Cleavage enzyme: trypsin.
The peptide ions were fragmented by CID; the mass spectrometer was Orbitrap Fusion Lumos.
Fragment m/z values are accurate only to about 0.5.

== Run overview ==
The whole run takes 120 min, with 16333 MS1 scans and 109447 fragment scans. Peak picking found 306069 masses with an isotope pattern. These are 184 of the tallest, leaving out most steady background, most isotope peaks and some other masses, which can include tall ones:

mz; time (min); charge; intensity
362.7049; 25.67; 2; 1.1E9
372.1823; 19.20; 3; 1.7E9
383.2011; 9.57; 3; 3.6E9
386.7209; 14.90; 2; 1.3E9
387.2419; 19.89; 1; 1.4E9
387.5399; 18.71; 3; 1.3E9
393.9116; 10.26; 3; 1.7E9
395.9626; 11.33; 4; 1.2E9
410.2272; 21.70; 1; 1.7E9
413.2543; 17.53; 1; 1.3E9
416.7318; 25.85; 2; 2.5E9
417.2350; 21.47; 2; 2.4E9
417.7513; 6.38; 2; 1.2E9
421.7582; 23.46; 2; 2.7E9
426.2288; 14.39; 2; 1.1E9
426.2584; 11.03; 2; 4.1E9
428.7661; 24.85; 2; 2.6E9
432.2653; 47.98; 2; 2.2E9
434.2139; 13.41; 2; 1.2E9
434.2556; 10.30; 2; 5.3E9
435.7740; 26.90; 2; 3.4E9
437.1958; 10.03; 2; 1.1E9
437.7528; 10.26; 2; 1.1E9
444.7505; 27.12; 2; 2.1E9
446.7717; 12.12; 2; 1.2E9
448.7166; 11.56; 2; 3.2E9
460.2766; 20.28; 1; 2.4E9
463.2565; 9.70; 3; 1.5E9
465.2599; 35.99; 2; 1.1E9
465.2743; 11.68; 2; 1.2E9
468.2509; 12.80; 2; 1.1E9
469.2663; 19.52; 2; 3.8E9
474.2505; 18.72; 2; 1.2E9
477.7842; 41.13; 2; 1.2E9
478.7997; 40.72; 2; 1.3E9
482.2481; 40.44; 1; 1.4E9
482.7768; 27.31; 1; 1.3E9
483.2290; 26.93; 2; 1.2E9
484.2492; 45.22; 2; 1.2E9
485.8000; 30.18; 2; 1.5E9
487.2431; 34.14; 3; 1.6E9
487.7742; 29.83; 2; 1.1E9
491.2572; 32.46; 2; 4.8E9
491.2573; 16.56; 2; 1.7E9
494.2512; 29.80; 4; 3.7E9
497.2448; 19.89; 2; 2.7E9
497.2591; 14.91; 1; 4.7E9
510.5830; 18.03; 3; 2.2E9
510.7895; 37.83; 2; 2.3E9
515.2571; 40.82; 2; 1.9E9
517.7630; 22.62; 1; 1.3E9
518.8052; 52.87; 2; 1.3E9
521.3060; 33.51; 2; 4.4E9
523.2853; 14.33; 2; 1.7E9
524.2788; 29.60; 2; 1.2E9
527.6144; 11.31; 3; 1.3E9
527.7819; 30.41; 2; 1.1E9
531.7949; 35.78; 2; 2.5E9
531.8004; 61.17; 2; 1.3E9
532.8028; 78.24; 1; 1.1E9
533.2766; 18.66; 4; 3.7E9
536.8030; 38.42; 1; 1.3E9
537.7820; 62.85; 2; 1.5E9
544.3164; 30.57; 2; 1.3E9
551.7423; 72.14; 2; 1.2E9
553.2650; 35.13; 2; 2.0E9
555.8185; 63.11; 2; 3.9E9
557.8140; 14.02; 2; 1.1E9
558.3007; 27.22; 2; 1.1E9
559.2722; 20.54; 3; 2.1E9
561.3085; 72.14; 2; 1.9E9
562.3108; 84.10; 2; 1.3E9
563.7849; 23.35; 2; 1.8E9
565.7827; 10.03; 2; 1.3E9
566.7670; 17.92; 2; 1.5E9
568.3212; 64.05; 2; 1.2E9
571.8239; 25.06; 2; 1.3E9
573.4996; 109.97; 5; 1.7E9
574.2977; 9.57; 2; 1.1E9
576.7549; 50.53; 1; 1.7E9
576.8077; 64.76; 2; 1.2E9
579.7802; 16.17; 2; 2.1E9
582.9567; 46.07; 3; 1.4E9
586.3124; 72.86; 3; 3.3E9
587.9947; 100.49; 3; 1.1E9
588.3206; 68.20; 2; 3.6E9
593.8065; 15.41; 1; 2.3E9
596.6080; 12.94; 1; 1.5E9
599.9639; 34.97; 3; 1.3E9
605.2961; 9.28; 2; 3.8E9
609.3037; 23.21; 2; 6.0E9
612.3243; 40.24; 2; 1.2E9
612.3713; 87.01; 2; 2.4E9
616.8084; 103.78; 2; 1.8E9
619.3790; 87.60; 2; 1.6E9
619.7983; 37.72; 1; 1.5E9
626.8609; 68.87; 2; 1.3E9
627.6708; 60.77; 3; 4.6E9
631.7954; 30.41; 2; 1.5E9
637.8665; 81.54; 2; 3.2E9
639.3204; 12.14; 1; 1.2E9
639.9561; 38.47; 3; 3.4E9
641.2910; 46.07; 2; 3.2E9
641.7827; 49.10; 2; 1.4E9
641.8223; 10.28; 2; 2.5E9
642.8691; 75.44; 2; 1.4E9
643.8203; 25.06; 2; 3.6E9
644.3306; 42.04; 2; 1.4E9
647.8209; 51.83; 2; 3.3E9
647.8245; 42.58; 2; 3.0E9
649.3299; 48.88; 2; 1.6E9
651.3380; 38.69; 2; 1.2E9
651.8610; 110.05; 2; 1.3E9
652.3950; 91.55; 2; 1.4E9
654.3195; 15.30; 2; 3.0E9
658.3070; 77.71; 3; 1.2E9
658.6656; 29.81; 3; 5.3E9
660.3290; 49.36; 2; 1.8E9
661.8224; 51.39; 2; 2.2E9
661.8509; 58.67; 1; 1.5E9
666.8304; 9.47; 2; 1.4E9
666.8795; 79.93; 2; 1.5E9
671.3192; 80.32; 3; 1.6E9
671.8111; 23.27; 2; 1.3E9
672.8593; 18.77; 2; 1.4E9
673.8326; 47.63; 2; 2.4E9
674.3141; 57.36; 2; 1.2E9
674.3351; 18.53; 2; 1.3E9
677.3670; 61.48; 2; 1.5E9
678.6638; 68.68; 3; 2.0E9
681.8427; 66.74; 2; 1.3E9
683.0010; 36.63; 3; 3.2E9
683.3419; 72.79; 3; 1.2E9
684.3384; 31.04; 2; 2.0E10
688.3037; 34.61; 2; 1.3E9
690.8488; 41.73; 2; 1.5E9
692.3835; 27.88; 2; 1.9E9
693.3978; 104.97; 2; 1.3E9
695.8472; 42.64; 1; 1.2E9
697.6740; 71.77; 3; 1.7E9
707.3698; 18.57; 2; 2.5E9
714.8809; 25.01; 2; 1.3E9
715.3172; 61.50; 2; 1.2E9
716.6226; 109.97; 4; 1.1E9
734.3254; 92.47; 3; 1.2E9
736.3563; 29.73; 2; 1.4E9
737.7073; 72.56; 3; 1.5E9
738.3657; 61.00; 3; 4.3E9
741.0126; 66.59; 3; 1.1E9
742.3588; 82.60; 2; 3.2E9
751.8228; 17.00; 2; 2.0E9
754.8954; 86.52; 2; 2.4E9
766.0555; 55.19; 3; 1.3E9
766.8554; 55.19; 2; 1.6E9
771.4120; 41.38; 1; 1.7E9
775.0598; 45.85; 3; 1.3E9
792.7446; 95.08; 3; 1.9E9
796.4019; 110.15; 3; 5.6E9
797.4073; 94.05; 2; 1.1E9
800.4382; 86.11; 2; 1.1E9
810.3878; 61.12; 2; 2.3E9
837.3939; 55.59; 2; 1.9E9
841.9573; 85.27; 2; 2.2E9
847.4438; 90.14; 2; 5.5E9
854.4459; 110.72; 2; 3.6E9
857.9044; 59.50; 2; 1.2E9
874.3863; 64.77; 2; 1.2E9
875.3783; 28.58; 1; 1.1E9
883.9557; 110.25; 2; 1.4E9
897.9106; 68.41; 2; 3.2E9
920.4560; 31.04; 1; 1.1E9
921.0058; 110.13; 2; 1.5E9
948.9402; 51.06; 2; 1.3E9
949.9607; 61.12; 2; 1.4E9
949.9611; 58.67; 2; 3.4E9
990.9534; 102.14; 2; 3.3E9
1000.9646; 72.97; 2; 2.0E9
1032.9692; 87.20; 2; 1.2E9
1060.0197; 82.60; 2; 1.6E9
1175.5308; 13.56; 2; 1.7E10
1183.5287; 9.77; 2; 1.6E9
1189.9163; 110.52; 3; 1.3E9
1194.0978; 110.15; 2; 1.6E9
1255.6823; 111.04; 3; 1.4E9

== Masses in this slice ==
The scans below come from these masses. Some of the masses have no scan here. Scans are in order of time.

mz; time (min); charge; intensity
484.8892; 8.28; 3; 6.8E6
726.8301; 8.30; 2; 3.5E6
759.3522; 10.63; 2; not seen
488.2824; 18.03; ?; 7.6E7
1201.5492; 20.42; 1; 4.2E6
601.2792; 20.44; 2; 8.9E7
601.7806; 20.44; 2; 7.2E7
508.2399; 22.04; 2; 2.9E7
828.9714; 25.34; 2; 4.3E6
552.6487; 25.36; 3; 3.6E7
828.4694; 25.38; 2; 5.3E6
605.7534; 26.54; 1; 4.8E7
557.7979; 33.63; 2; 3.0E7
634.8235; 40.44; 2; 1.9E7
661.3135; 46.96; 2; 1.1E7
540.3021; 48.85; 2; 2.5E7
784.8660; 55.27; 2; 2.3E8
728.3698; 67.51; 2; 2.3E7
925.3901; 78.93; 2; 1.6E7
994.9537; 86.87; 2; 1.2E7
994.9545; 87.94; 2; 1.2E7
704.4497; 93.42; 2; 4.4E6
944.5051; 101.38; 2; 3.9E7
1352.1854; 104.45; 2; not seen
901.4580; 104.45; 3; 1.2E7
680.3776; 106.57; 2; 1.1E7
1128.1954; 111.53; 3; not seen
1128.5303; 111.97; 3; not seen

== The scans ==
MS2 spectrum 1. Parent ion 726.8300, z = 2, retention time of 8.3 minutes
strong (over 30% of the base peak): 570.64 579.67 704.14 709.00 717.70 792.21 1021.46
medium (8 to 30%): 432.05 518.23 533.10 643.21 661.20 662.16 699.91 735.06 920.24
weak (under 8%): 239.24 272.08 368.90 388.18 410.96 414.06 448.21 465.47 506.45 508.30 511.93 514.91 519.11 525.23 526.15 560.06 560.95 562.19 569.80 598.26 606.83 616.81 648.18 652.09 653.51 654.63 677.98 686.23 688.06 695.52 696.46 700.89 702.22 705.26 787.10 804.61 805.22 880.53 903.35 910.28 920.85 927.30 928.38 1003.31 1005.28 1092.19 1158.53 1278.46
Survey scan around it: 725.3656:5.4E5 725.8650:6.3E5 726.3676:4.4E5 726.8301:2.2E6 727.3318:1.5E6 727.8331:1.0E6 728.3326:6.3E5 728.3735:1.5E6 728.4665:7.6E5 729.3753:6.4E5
Peptide call: MYHTQGSSLSGER
Confidence: 99%
Alternatives: -
Annotation: {"448.21": "y4", "648.18": "y6", "735.06": "y7", "792.21": "y8", "920.24": "y9", "1021.46": "y10", "1158.53": "y11", "579.67": "y11++", "432.05": "b3", "533.10": "b4", "661.20": "b5", "805.22": "b7", "1005.28": "b9", "1092.19": "b10", "1278.46": "b12", "903.35": "y9-NH3", "1003.31": "y10-H2O", "570.64": "y11-H2O++", "414.06": "b3-H2O", "643.21": "b5-H2O", "787.10": "b7-H2O", "717.70": "prec-H2O++", "662.16": "b5 isotope"}

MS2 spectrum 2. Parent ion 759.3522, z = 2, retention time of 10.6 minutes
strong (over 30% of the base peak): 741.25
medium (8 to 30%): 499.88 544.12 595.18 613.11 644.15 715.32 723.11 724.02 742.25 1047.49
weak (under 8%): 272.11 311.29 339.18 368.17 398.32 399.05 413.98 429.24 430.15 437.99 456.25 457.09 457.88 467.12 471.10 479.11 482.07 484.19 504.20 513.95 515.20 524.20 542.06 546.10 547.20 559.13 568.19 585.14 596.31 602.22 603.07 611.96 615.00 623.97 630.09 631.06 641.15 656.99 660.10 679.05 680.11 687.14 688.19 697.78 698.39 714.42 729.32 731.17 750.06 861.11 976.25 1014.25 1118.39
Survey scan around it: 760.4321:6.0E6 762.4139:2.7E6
Peptide call: AAEQAADYGHSIER
Confidence: 99%
Alternatives: -
Annotation: {"504.20": "y4", "641.15": "y5", "698.39": "y6", "976.25": "y8", "1047.49": "y9", "1118.39": "y10", "724.02": "y13++", "272.11": "b3", "471.10": "b5", "542.06": "b6", "1014.25": "b10"}

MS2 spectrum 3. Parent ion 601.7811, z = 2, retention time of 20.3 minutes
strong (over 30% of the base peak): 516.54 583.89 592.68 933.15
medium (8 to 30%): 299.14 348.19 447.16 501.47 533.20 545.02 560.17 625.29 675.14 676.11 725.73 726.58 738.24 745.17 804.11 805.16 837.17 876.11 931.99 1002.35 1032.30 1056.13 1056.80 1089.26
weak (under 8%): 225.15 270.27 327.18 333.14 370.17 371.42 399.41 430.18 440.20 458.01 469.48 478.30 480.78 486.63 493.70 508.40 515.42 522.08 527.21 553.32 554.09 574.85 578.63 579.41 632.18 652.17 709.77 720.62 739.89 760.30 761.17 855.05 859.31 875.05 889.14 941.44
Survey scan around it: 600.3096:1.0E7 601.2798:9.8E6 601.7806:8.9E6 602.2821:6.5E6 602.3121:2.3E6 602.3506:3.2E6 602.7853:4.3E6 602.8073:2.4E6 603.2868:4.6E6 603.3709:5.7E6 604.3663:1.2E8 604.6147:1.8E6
Peptide call: IGVGAENC[Nethylmaleimide]ADK as its M+1 isotope
Confidence: 60%
Alternatives: IGVGAEN[Deamidated]C[Nethylmaleimide]ADK (35%)
A deamidated peptide is hard to tell from a heavier isotope of the unmodified one.
Annotation for the first candidate: {"333.14": "y3", "675.14": "y5", "804.11": "y6", "931.99": "y8", "516.54": "y9++", "327.18": "b4", "527.21": "b6", "299.14": "a4", "370.17": "a5"}

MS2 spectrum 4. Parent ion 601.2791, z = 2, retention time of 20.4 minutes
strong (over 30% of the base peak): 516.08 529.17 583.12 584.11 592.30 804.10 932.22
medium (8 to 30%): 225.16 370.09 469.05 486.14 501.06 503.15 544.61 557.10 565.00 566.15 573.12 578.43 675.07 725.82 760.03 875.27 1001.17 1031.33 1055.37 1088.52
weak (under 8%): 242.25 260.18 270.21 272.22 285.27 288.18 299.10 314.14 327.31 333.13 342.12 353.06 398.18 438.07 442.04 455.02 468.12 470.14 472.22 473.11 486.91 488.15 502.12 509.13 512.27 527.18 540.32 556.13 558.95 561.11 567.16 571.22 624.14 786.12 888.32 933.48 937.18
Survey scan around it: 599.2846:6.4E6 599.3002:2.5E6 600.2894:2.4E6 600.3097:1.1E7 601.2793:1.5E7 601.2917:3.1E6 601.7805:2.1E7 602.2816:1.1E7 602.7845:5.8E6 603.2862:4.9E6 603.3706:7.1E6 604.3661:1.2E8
Peptide call: IGVGAENC[Nethylmaleimide]ADK
Confidence: 99%
Alternatives: -
Annotation: {"333.13": "y3", "561.11": "y4", "675.07": "y5", "804.10": "y6", "875.27": "y7", "438.07": "y7++", "932.22": "y8", "1031.33": "y9", "516.08": "y9++", "1088.52": "y10", "544.61": "y10++", "270.21": "b3", "398.18": "b5", "527.18": "b6", "1055.37": "b10", "786.12": "y6-H2O", "509.13": "b6-H2O", "624.14": "b7-NH3", "299.10": "a4", "370.09": "a5", "592.30": "prec-H2O++"}

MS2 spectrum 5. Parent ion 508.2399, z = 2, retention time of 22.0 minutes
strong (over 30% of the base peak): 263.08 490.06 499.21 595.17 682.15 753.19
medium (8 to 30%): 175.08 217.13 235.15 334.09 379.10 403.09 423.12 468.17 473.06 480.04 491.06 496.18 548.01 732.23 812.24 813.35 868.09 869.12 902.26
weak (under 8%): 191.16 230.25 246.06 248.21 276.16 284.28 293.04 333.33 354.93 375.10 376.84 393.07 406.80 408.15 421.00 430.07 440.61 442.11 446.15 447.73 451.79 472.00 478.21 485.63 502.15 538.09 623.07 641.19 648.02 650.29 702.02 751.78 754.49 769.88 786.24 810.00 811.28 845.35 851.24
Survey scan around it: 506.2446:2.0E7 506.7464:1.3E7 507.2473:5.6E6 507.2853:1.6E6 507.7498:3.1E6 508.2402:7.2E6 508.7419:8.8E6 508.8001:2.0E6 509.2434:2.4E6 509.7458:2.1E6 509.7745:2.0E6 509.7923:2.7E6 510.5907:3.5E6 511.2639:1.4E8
Peptide call: FDASGYEVK
Confidence: 99%
Alternatives: -
Annotation: {"246.06": "y2", "375.10": "y3", "538.09": "y4", "595.17": "y5", "682.15": "y6", "753.19": "y7", "868.09": "y8", "263.08": "b2", "334.09": "b3", "421.00": "b4", "478.21": "b5", "641.19": "b6", "869.12": "b8", "403.09": "b4-H2O", "623.07": "b6-H2O", "499.21": "prec-H2O++"}

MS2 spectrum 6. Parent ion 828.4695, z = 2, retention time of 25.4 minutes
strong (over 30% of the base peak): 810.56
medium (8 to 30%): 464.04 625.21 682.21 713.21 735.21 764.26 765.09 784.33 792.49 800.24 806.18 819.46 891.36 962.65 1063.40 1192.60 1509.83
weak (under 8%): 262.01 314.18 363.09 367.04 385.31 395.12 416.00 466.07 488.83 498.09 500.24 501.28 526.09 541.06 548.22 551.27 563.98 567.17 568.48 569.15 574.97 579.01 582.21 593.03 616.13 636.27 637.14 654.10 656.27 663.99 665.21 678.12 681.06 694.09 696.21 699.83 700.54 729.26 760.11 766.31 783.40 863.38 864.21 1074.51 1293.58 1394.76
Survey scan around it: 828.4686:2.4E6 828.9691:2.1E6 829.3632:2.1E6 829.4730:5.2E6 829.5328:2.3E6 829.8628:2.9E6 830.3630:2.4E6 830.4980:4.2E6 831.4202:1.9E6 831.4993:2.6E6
Peptide call: VVVRQPLVATETTDK
Confidence: 99%
Alternatives: -
Annotation: {"262.01": "y2", "363.09": "y3", "464.04": "y4", "593.03": "y5", "694.09": "y6", "765.09": "y7", "864.21": "y8", "1074.51": "y10", "729.26": "y13++", "582.21": "b5", "792.49": "b7", "891.36": "b8", "962.65": "b9", "1063.40": "b10", "1192.60": "b11", "1293.58": "b12", "1394.76": "b13", "1509.83": "b14", "819.46": "prec-H2O++"}

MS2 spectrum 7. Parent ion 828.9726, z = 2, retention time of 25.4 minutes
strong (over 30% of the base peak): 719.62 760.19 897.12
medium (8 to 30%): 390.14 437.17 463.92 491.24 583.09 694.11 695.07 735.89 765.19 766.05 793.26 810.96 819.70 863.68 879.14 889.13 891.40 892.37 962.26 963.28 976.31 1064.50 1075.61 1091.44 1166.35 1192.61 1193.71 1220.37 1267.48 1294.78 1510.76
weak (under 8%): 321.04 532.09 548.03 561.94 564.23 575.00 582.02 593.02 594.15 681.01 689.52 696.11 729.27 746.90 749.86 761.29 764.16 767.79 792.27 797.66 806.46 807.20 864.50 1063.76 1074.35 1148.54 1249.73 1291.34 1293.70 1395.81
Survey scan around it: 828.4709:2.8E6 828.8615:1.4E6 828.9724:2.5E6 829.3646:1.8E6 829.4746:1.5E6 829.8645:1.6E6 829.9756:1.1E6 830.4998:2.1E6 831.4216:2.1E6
Peptide call: VVVRQPLVATETTDK as its M+1 isotope
Confidence: 99%
Alternatives: -
Annotation: {"463.92": "y4", "593.02": "y5", "694.11": "y6", "765.19": "y7", "1074.35": "y10", "729.27": "y13++", "582.02": "b5", "792.27": "b7", "891.40": "b8", "962.26": "b9", "1192.61": "b11", "1293.70": "b12", "575.00": "y5-H2O", "437.17": "b4-NH3", "564.23": "b5-H2O", "766.05": "y7 isotope"}

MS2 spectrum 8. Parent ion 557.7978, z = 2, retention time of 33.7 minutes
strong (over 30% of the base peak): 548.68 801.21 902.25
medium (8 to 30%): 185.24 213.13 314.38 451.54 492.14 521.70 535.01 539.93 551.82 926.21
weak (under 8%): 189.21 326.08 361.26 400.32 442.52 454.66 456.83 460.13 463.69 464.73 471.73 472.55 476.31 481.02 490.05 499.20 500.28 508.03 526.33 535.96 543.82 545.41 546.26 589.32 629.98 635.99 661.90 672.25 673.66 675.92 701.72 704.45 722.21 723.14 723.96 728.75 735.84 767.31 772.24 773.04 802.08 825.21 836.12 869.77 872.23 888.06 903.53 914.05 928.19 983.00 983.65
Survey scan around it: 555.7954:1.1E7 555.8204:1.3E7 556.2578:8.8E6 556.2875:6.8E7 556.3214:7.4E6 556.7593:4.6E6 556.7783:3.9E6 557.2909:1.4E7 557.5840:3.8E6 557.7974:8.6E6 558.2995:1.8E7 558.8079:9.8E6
Peptide call: VITPHNYTGI
Confidence: 99%
Alternatives: -
Annotation: {"801.21": "y7", "902.25": "y8", "451.54": "y8++", "213.13": "b2", "825.21": "b7", "926.21": "b8", "492.14": "b9++", "185.24": "a2", "548.68": "prec-H2O++", "802.08": "y7 isotope"}

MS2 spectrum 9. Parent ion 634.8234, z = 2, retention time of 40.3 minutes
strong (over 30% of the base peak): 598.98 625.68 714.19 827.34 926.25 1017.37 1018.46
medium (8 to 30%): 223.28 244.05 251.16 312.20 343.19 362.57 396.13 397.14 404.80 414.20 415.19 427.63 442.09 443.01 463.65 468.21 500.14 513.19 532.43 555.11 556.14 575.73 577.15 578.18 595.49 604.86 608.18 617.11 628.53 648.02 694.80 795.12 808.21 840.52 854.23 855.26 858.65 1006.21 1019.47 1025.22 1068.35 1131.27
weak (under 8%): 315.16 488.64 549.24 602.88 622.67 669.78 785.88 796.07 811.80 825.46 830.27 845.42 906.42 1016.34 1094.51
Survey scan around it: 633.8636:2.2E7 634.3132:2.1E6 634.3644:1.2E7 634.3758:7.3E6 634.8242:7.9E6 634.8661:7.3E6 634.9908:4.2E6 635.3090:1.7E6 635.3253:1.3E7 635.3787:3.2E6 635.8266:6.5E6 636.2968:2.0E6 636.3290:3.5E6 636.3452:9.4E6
Peptide call: DGAVVIDVGMHR
Confidence: 99%
Alternatives: -
Annotation: {"312.20": "y2", "500.14": "y4", "598.98": "y5", "714.19": "y6", "827.34": "y7", "926.25": "y8", "463.65": "y8++", "1025.22": "y9", "513.19": "y9++", "577.15": "y11++", "244.05": "b3", "343.19": "b4", "442.09": "b5", "555.11": "b6", "1094.51": "b11", "808.21": "b9-H2O", "315.16": "a4", "414.20": "a5 or y7++", "625.68": "prec-H2O++"}

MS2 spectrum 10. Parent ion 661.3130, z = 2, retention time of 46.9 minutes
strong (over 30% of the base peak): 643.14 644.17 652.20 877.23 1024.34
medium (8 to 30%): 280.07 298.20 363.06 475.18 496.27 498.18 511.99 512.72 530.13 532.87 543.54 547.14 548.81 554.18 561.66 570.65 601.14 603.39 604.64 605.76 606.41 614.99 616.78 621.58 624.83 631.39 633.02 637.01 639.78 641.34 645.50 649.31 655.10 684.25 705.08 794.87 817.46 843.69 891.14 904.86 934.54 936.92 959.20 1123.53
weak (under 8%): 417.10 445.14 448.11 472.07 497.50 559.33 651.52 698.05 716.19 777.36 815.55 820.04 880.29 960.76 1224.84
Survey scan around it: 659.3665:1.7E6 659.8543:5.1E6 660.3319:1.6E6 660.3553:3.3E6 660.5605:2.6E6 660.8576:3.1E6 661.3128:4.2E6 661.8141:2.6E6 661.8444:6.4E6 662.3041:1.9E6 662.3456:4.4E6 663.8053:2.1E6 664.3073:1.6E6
Peptide call: PTVFGDVQDGMR
Confidence: 99%
Alternatives: -
Annotation: {"363.06": "y3", "606.41": "y5", "705.08": "y6", "877.23": "y8", "1024.34": "y9", "512.72": "y9++", "1123.53": "y10", "298.20": "b3", "445.14": "b4", "716.19": "b7", "959.20": "b9", "280.07": "b3-H2O", "698.05": "b7-H2O", "417.10": "a4", "652.20": "prec-H2O++"}

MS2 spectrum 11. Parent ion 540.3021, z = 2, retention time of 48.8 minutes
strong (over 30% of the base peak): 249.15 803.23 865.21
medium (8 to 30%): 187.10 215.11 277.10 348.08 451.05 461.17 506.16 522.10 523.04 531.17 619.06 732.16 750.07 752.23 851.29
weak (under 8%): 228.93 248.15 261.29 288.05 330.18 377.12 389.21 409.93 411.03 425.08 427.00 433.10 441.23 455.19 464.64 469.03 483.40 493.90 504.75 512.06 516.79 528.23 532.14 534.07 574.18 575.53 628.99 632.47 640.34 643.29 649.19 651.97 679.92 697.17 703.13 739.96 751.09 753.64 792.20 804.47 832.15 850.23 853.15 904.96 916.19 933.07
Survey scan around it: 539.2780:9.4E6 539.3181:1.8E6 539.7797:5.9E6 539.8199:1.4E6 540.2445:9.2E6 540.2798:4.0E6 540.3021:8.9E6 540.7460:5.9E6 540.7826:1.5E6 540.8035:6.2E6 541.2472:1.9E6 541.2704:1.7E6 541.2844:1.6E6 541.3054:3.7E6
Peptide call: YIALLEETK
Confidence: 99%
Alternatives: -
Annotation: {"248.15": "y2", "377.12": "y3", "506.16": "y4", "619.06": "y5", "732.16": "y6", "803.23": "y7", "277.10": "b2", "348.08": "b3", "461.17": "b4", "574.18": "b5", "703.13": "b6", "330.18": "b3-H2O", "249.15": "a2", "531.17": "prec-H2O++"}

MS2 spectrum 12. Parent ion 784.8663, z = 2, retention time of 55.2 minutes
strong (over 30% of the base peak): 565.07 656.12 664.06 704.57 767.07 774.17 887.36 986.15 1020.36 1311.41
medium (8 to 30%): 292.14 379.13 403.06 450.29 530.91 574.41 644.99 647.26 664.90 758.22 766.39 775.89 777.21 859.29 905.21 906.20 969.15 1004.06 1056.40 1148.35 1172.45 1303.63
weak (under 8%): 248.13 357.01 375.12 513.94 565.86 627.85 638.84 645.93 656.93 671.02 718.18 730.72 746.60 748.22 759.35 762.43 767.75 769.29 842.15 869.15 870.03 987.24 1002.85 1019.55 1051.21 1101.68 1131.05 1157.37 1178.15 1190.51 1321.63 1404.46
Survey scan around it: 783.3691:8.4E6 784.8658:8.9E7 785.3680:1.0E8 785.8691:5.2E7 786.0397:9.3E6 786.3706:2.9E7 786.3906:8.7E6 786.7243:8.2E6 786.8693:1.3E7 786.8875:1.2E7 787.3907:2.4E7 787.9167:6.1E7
Peptide call: EQYQNEIVDAMTK
Confidence: 99%
Alternatives: -
Annotation: {"248.13": "y2", "379.13": "y3", "565.07": "y5", "664.06": "y6", "777.21": "y7", "906.20": "y8", "1020.36": "y9", "1148.35": "y10", "1311.41": "y11", "656.12": "y11++", "905.21": "b7", "403.06": "b3-H2O", "530.91": "b4-H2O", "644.99": "b5-H2O", "774.17": "b6-H2O", "1172.45": "b10-H2O", "1404.46": "b12-H2O", "647.26": "y11-H2O++ or y6-NH3", "775.89": "prec-H2O++", "664.90": "y6 isotope"}

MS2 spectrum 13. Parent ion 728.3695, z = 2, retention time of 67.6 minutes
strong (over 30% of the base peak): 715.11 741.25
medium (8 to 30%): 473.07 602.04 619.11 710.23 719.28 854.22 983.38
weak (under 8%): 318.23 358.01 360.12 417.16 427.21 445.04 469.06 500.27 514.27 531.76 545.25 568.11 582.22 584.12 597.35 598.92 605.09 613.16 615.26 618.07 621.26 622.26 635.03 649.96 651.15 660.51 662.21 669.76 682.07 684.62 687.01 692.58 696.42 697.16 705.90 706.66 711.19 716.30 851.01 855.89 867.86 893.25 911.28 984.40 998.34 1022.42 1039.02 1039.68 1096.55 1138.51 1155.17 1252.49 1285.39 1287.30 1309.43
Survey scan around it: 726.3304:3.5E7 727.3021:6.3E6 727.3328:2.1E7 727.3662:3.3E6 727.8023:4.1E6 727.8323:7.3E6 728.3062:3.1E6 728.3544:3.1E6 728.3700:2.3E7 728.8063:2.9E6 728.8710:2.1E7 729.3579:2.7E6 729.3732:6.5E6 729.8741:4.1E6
Peptide call: DDEIEIPVQVNGK
Confidence: 99%
Alternatives: -
Annotation: {"545.25": "y5", "741.25": "y7", "854.22": "y8", "983.38": "y9", "1096.55": "y10", "613.16": "y11++", "473.07": "b4", "602.04": "b5", "715.11": "b6", "911.28": "b8", "1138.51": "b10", "1252.49": "b11", "1309.43": "b12", "584.12": "b5-H2O", "697.16": "b6-H2O", "719.28": "prec-H2O++", "716.30": "b6 isotope", "984.40": "y9 isotope"}

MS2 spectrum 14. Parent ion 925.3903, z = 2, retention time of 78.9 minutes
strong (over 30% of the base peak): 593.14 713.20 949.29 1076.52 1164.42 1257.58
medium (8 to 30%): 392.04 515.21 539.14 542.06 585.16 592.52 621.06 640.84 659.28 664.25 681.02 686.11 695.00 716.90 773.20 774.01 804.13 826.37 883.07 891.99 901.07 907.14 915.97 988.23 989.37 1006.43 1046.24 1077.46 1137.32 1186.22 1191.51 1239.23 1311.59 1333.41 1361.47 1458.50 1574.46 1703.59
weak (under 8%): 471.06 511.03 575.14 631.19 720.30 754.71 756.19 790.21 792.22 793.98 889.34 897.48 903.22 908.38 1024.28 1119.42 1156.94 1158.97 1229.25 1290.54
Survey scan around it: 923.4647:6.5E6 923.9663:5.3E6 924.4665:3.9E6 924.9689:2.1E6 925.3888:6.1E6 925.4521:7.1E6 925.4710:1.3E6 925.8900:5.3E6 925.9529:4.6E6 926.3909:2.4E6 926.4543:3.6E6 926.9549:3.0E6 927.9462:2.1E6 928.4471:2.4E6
Peptide call: FDEFFSQGC[Nethylmaleimide]APGYEK
Confidence: 99%
Alternatives: -
Annotation: {"593.14": "y5", "664.25": "y6", "949.29": "y8", "1164.42": "y10", "1311.59": "y11", "1458.50": "y12", "392.04": "b3", "539.14": "b4", "686.11": "b5", "773.20": "b6", "901.07": "b7", "1186.22": "b9", "1257.58": "b10", "1574.46": "b13", "1703.59": "b14", "575.14": "y5-H2O", "756.19": "b6-NH3", "511.03": "a4"}

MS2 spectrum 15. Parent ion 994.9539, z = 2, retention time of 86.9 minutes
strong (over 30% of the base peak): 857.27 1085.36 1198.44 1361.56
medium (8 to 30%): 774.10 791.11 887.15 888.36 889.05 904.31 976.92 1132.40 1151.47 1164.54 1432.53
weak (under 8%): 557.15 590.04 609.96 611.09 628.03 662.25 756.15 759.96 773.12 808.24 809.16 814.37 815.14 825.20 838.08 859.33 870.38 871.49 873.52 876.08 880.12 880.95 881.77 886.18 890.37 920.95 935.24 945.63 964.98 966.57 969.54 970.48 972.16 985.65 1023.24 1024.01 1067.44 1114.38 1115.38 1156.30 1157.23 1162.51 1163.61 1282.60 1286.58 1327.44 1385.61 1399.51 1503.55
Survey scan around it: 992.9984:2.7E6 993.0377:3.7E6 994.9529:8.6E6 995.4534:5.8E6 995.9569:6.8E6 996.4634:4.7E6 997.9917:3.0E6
Peptide call: ELNEAAYIC[Nethylmaleimide]PGLGDAGDR
Confidence: 99%
Alternatives: -
Annotation: {"590.04": "y6", "857.27": "y9", "1085.36": "y10", "1198.44": "y11", "1361.56": "y12", "1432.53": "y13", "1503.55": "y14", "557.15": "b5", "791.11": "b7", "904.31": "b8", "1132.40": "b9", "1286.58": "b11", "1399.51": "b12", "1067.44": "y10-H2O", "774.10": "b7-NH3", "887.15": "b8-NH3", "1114.38": "b9-H2O", "1115.38": "b9-NH3"}

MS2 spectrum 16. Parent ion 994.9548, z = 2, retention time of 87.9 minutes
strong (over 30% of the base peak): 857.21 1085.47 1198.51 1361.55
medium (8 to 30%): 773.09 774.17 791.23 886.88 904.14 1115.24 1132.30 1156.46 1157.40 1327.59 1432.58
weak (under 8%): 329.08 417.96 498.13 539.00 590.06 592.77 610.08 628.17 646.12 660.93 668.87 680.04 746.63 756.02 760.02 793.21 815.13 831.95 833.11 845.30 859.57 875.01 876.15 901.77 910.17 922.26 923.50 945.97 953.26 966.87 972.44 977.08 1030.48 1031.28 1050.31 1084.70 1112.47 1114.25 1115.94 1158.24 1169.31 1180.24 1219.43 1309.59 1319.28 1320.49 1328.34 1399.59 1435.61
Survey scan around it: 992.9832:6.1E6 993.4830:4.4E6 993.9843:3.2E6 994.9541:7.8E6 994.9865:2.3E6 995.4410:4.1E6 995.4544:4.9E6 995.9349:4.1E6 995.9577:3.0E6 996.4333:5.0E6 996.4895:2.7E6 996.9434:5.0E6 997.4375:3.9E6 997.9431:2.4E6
The same precursor as scan 15. Shared peaks include that scan's b9, b12, y6, y9, y10, y11, y12 and y13.
Peptide call: ELNEAAYIC[Nethylmaleimide]PGLGDAGDR
Confidence: 90%
Alternatives: -
Annotation: {"417.96": "y4", "590.06": "y6", "857.21": "y9", "1085.47": "y10", "1198.51": "y11", "1361.55": "y12", "1432.58": "y13", "628.17": "b6", "791.23": "b7", "904.14": "b8", "1132.30": "b9", "1399.59": "b12", "539.00": "b5-H2O", "610.08": "b6-H2O", "773.09": "b7-H2O", "774.17": "b7-NH3", "1114.25": "b9-H2O", "1115.24": "b9-NH3"}

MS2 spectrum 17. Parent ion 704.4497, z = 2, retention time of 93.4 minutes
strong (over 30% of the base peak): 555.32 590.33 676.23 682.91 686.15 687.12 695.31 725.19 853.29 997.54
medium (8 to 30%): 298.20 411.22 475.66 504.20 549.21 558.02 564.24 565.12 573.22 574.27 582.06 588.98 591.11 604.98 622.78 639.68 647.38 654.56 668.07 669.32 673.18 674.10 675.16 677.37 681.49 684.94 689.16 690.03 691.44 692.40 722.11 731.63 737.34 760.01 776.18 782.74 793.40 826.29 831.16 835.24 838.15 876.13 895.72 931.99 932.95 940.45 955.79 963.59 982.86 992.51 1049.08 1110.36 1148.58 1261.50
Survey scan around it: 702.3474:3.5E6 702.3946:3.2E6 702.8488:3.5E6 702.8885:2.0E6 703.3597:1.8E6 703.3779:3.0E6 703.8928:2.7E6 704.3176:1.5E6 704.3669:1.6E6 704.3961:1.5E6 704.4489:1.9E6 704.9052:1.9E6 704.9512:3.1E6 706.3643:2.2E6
Peptide call: VVVIGGGTGIPVVLK
Confidence: 99%
Alternatives: -
Annotation: {"555.32": "y5", "668.07": "y6", "725.19": "y7", "826.29": "y8", "940.45": "y10", "997.54": "y11", "1110.36": "y12", "298.20": "b3", "411.22": "b4", "582.06": "b7", "853.29": "b10", "1148.58": "b13", "1261.50": "b14", "564.24": "b7-H2O", "722.11": "b9-H2O", "835.24": "b10-H2O", "695.31": "prec-H2O++"}

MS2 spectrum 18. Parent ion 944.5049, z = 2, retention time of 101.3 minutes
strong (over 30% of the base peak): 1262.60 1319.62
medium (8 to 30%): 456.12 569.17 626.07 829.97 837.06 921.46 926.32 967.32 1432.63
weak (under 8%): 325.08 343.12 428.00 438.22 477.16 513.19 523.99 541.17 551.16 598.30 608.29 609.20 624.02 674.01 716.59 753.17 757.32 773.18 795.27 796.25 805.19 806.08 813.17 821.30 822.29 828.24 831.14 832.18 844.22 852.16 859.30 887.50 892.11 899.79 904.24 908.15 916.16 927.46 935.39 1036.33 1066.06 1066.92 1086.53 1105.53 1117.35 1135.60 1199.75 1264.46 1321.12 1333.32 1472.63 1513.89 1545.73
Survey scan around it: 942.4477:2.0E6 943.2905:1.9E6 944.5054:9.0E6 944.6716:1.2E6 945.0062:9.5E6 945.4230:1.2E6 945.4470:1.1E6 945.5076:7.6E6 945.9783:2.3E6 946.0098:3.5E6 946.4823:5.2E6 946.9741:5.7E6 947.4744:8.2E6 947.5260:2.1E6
Peptide call: ITQIIGPVVDVEFGSDAK
Confidence: 99%
Alternatives: -
Annotation: {"477.16": "y5", "624.02": "y6", "753.17": "y7", "852.16": "y8", "967.32": "y9", "1262.60": "y12", "1319.62": "y13", "1432.63": "y14", "1545.73": "y15", "837.06": "y16++", "343.12": "b3", "456.12": "b4", "569.17": "b5", "626.07": "b6", "921.46": "b9", "1036.33": "b10", "1135.60": "b11", "1264.46": "b12", "325.08": "b3-H2O", "438.22": "b4-H2O", "551.16": "b5-H2O", "608.29": "b6-H2O", "609.20": "b6-NH3", "805.19": "b8-NH3", "428.00": "a4", "541.17": "a5", "598.30": "a6", "935.39": "prec-H2O++"}

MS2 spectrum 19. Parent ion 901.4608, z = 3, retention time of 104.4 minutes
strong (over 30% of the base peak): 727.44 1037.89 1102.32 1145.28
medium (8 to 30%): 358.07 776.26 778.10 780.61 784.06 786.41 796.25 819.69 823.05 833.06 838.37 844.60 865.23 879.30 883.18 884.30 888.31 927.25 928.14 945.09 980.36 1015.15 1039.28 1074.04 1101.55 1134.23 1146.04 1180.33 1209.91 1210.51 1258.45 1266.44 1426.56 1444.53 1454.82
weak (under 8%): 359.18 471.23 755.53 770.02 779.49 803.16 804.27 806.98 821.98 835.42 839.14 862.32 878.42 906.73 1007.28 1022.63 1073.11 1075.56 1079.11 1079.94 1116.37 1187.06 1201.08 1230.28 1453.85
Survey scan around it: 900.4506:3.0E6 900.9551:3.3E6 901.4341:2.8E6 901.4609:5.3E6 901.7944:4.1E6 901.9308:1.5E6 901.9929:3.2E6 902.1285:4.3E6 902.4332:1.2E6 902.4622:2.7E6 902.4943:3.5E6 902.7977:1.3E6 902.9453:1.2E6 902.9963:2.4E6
Peptide call: VALESGADAIHPGYGLLSENLEFATK
Confidence: 99%
Alternatives: -
Annotation: {"888.31": "y16++", "945.09": "y17++", "980.36": "y18++", "1037.89": "y19++", "1074.04": "y20++", "1102.32": "y21++", "1145.28": "y22++", "1209.91": "y23++", "1266.44": "y24++", "776.26": "b16++", "833.06": "b17++", "1201.08": "y23-H2O++", "796.25": "b9-H2O", "786.41": "a9"}

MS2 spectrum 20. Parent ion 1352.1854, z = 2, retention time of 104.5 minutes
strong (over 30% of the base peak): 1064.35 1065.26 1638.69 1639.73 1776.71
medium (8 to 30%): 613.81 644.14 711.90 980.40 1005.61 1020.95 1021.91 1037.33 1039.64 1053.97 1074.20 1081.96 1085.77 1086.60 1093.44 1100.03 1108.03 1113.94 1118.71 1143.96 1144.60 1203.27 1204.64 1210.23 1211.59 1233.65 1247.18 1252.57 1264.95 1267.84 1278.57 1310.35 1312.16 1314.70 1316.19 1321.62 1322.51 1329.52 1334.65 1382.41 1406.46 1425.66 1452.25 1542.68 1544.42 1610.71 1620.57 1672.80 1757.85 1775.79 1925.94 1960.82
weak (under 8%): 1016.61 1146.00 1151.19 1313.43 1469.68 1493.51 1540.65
Peptide call: VALESGADAIHPGYGLLSENLEFATK as its M+1 isotope
Confidence: 85%
Alternatives: something else (15%)
Annotation: {"1321.62": "y12", "1638.69": "y15", "1775.79": "y16", "980.40": "y18++", "1146.00": "y22++", "1210.23": "y23++", "1064.35": "b11", "1278.57": "b25++", "1757.85": "y16-H2O", "1065.26": "b11 isotope"}

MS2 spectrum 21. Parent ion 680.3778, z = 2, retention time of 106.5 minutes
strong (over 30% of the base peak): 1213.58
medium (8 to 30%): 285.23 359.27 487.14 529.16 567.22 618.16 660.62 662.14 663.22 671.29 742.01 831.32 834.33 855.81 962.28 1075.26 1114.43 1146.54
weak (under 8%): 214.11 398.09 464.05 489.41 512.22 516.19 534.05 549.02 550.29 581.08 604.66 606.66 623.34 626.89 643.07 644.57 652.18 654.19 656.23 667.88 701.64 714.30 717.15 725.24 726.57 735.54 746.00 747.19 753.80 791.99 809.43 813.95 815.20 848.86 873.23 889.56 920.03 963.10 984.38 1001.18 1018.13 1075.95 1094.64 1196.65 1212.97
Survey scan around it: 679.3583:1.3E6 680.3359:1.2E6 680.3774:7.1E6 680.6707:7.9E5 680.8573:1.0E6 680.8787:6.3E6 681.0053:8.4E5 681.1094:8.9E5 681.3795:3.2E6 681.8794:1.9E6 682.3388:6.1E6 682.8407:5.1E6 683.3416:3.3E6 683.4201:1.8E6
Peptide call: NVALMNVMQLVK
Confidence: 99%
Alternatives: -
Annotation: {"487.14": "y4", "618.16": "y5", "717.15": "y6", "831.32": "y7", "962.28": "y8", "1075.26": "y9", "1146.54": "y10", "623.34": "y11++", "214.11": "b2", "285.23": "b3", "398.09": "b4", "529.16": "b5", "643.07": "b6", "742.01": "b7", "873.23": "b8", "1114.43": "b10", "1213.58": "b11", "512.22": "b5-NH3", "725.24": "b7-NH3", "984.38": "b9-NH3", "714.30": "a7", "359.27": "y3 or y6++", "671.29": "prec-H2O++", "963.10": "y8 isotope"}

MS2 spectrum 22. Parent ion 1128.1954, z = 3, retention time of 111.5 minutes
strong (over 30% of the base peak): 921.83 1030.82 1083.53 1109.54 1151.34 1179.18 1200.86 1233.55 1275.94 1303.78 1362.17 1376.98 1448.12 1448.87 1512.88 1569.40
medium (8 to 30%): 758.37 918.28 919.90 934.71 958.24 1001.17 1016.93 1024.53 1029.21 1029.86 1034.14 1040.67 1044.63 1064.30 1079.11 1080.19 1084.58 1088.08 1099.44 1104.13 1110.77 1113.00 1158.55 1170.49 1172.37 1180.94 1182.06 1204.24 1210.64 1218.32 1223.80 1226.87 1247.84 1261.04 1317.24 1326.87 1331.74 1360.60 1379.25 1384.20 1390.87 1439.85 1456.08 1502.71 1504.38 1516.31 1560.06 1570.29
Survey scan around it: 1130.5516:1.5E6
Peptide call: MLLEDETDC[Nethylmaleimide]FAFLAGHESFAAAEGAIGIAEK as its M+1 isotope
Confidence: 99%
Alternatives: -
Annotation: {"758.37": "y8", "921.83": "y19++", "1030.82": "y21++", "1104.13": "y22++", "1218.32": "y23++", "1275.94": "y24++", "1390.87": "y26++", "1448.12": "y27++", "1512.88": "y28++", "1569.40": "y29++", "1024.53": "b17++", "1376.98": "b25++", "1303.78": "b23-H2O++", "1247.84": "y13 or b22++"}

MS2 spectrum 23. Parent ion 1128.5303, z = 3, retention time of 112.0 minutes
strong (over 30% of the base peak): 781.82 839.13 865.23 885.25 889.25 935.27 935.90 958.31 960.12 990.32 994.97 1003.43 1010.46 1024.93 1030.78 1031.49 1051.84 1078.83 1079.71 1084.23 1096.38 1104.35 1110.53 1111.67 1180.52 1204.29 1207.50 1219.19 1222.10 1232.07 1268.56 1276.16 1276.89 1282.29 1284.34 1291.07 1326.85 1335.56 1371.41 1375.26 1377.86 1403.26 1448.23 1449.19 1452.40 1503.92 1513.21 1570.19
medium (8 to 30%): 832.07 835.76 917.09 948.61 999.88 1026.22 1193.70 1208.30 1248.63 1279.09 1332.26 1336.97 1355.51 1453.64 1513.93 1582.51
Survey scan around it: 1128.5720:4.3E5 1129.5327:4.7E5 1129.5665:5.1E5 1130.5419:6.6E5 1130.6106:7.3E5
Peptide call: MLLEDETDC[Nethylmaleimide]FAFLAGHESFAAAEGAIGIAEK as its M+2 isotope
Confidence: 55%
Alternatives: something else (45%)
Annotation: {"958.31": "y10", "865.23": "y18++", "994.97": "y20++", "1030.78": "y21++", "1104.35": "y22++", "1448.23": "y27++", "960.12": "b16++", "1024.93": "b17++", "1332.26": "b24-H2O++"}

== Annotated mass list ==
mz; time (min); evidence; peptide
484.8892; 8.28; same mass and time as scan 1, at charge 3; MYHTQGSSLSGER
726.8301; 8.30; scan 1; MYHTQGSSLSGER
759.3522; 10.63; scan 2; AAEQAADYGHSIER
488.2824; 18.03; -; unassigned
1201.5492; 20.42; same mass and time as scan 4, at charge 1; IGVGAENC[Nethylmaleimide]ADK
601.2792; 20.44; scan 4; IGVGAENC[Nethylmaleimide]ADK
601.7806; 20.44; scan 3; IGVGAENC[Nethylmaleimide]ADK as its M+1 isotope (uncertain)
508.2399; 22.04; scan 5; FDASGYEVK
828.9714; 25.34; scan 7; VVVRQPLVATETTDK as its M+1 isotope
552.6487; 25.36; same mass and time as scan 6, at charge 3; VVVRQPLVATETTDK
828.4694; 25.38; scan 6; VVVRQPLVATETTDK
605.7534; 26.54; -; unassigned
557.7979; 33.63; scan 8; VITPHNYTGI
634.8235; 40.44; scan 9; DGAVVIDVGMHR
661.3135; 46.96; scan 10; PTVFGDVQDGMR
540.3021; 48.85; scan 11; YIALLEETK
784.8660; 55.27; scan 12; EQYQNEIVDAMTK
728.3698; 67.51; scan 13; DDEIEIPVQVNGK
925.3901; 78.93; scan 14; FDEFFSQGC[Nethylmaleimide]APGYEK
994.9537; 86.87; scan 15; ELNEAAYIC[Nethylmaleimide]PGLGDAGDR
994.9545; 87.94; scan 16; ELNEAAYIC[Nethylmaleimide]PGLGDAGDR
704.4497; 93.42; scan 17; VVVIGGGTGIPVVLK
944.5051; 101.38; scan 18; ITQIIGPVVDVEFGSDAK
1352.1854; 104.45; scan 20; VALESGADAIHPGYGLLSENLEFATK as its M+1 isotope
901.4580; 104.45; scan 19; VALESGADAIHPGYGLLSENLEFATK
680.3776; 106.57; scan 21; NVALMNVMQLVK
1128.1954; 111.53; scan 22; MLLEDETDC[Nethylmaleimide]FAFLAGHESFAAAEGAIGIAEK as its M+1 isotope
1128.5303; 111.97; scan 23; MLLEDETDC[Nethylmaleimide]FAFLAGHESFAAAEGAIGIAEK as its M+2 isotope (uncertain)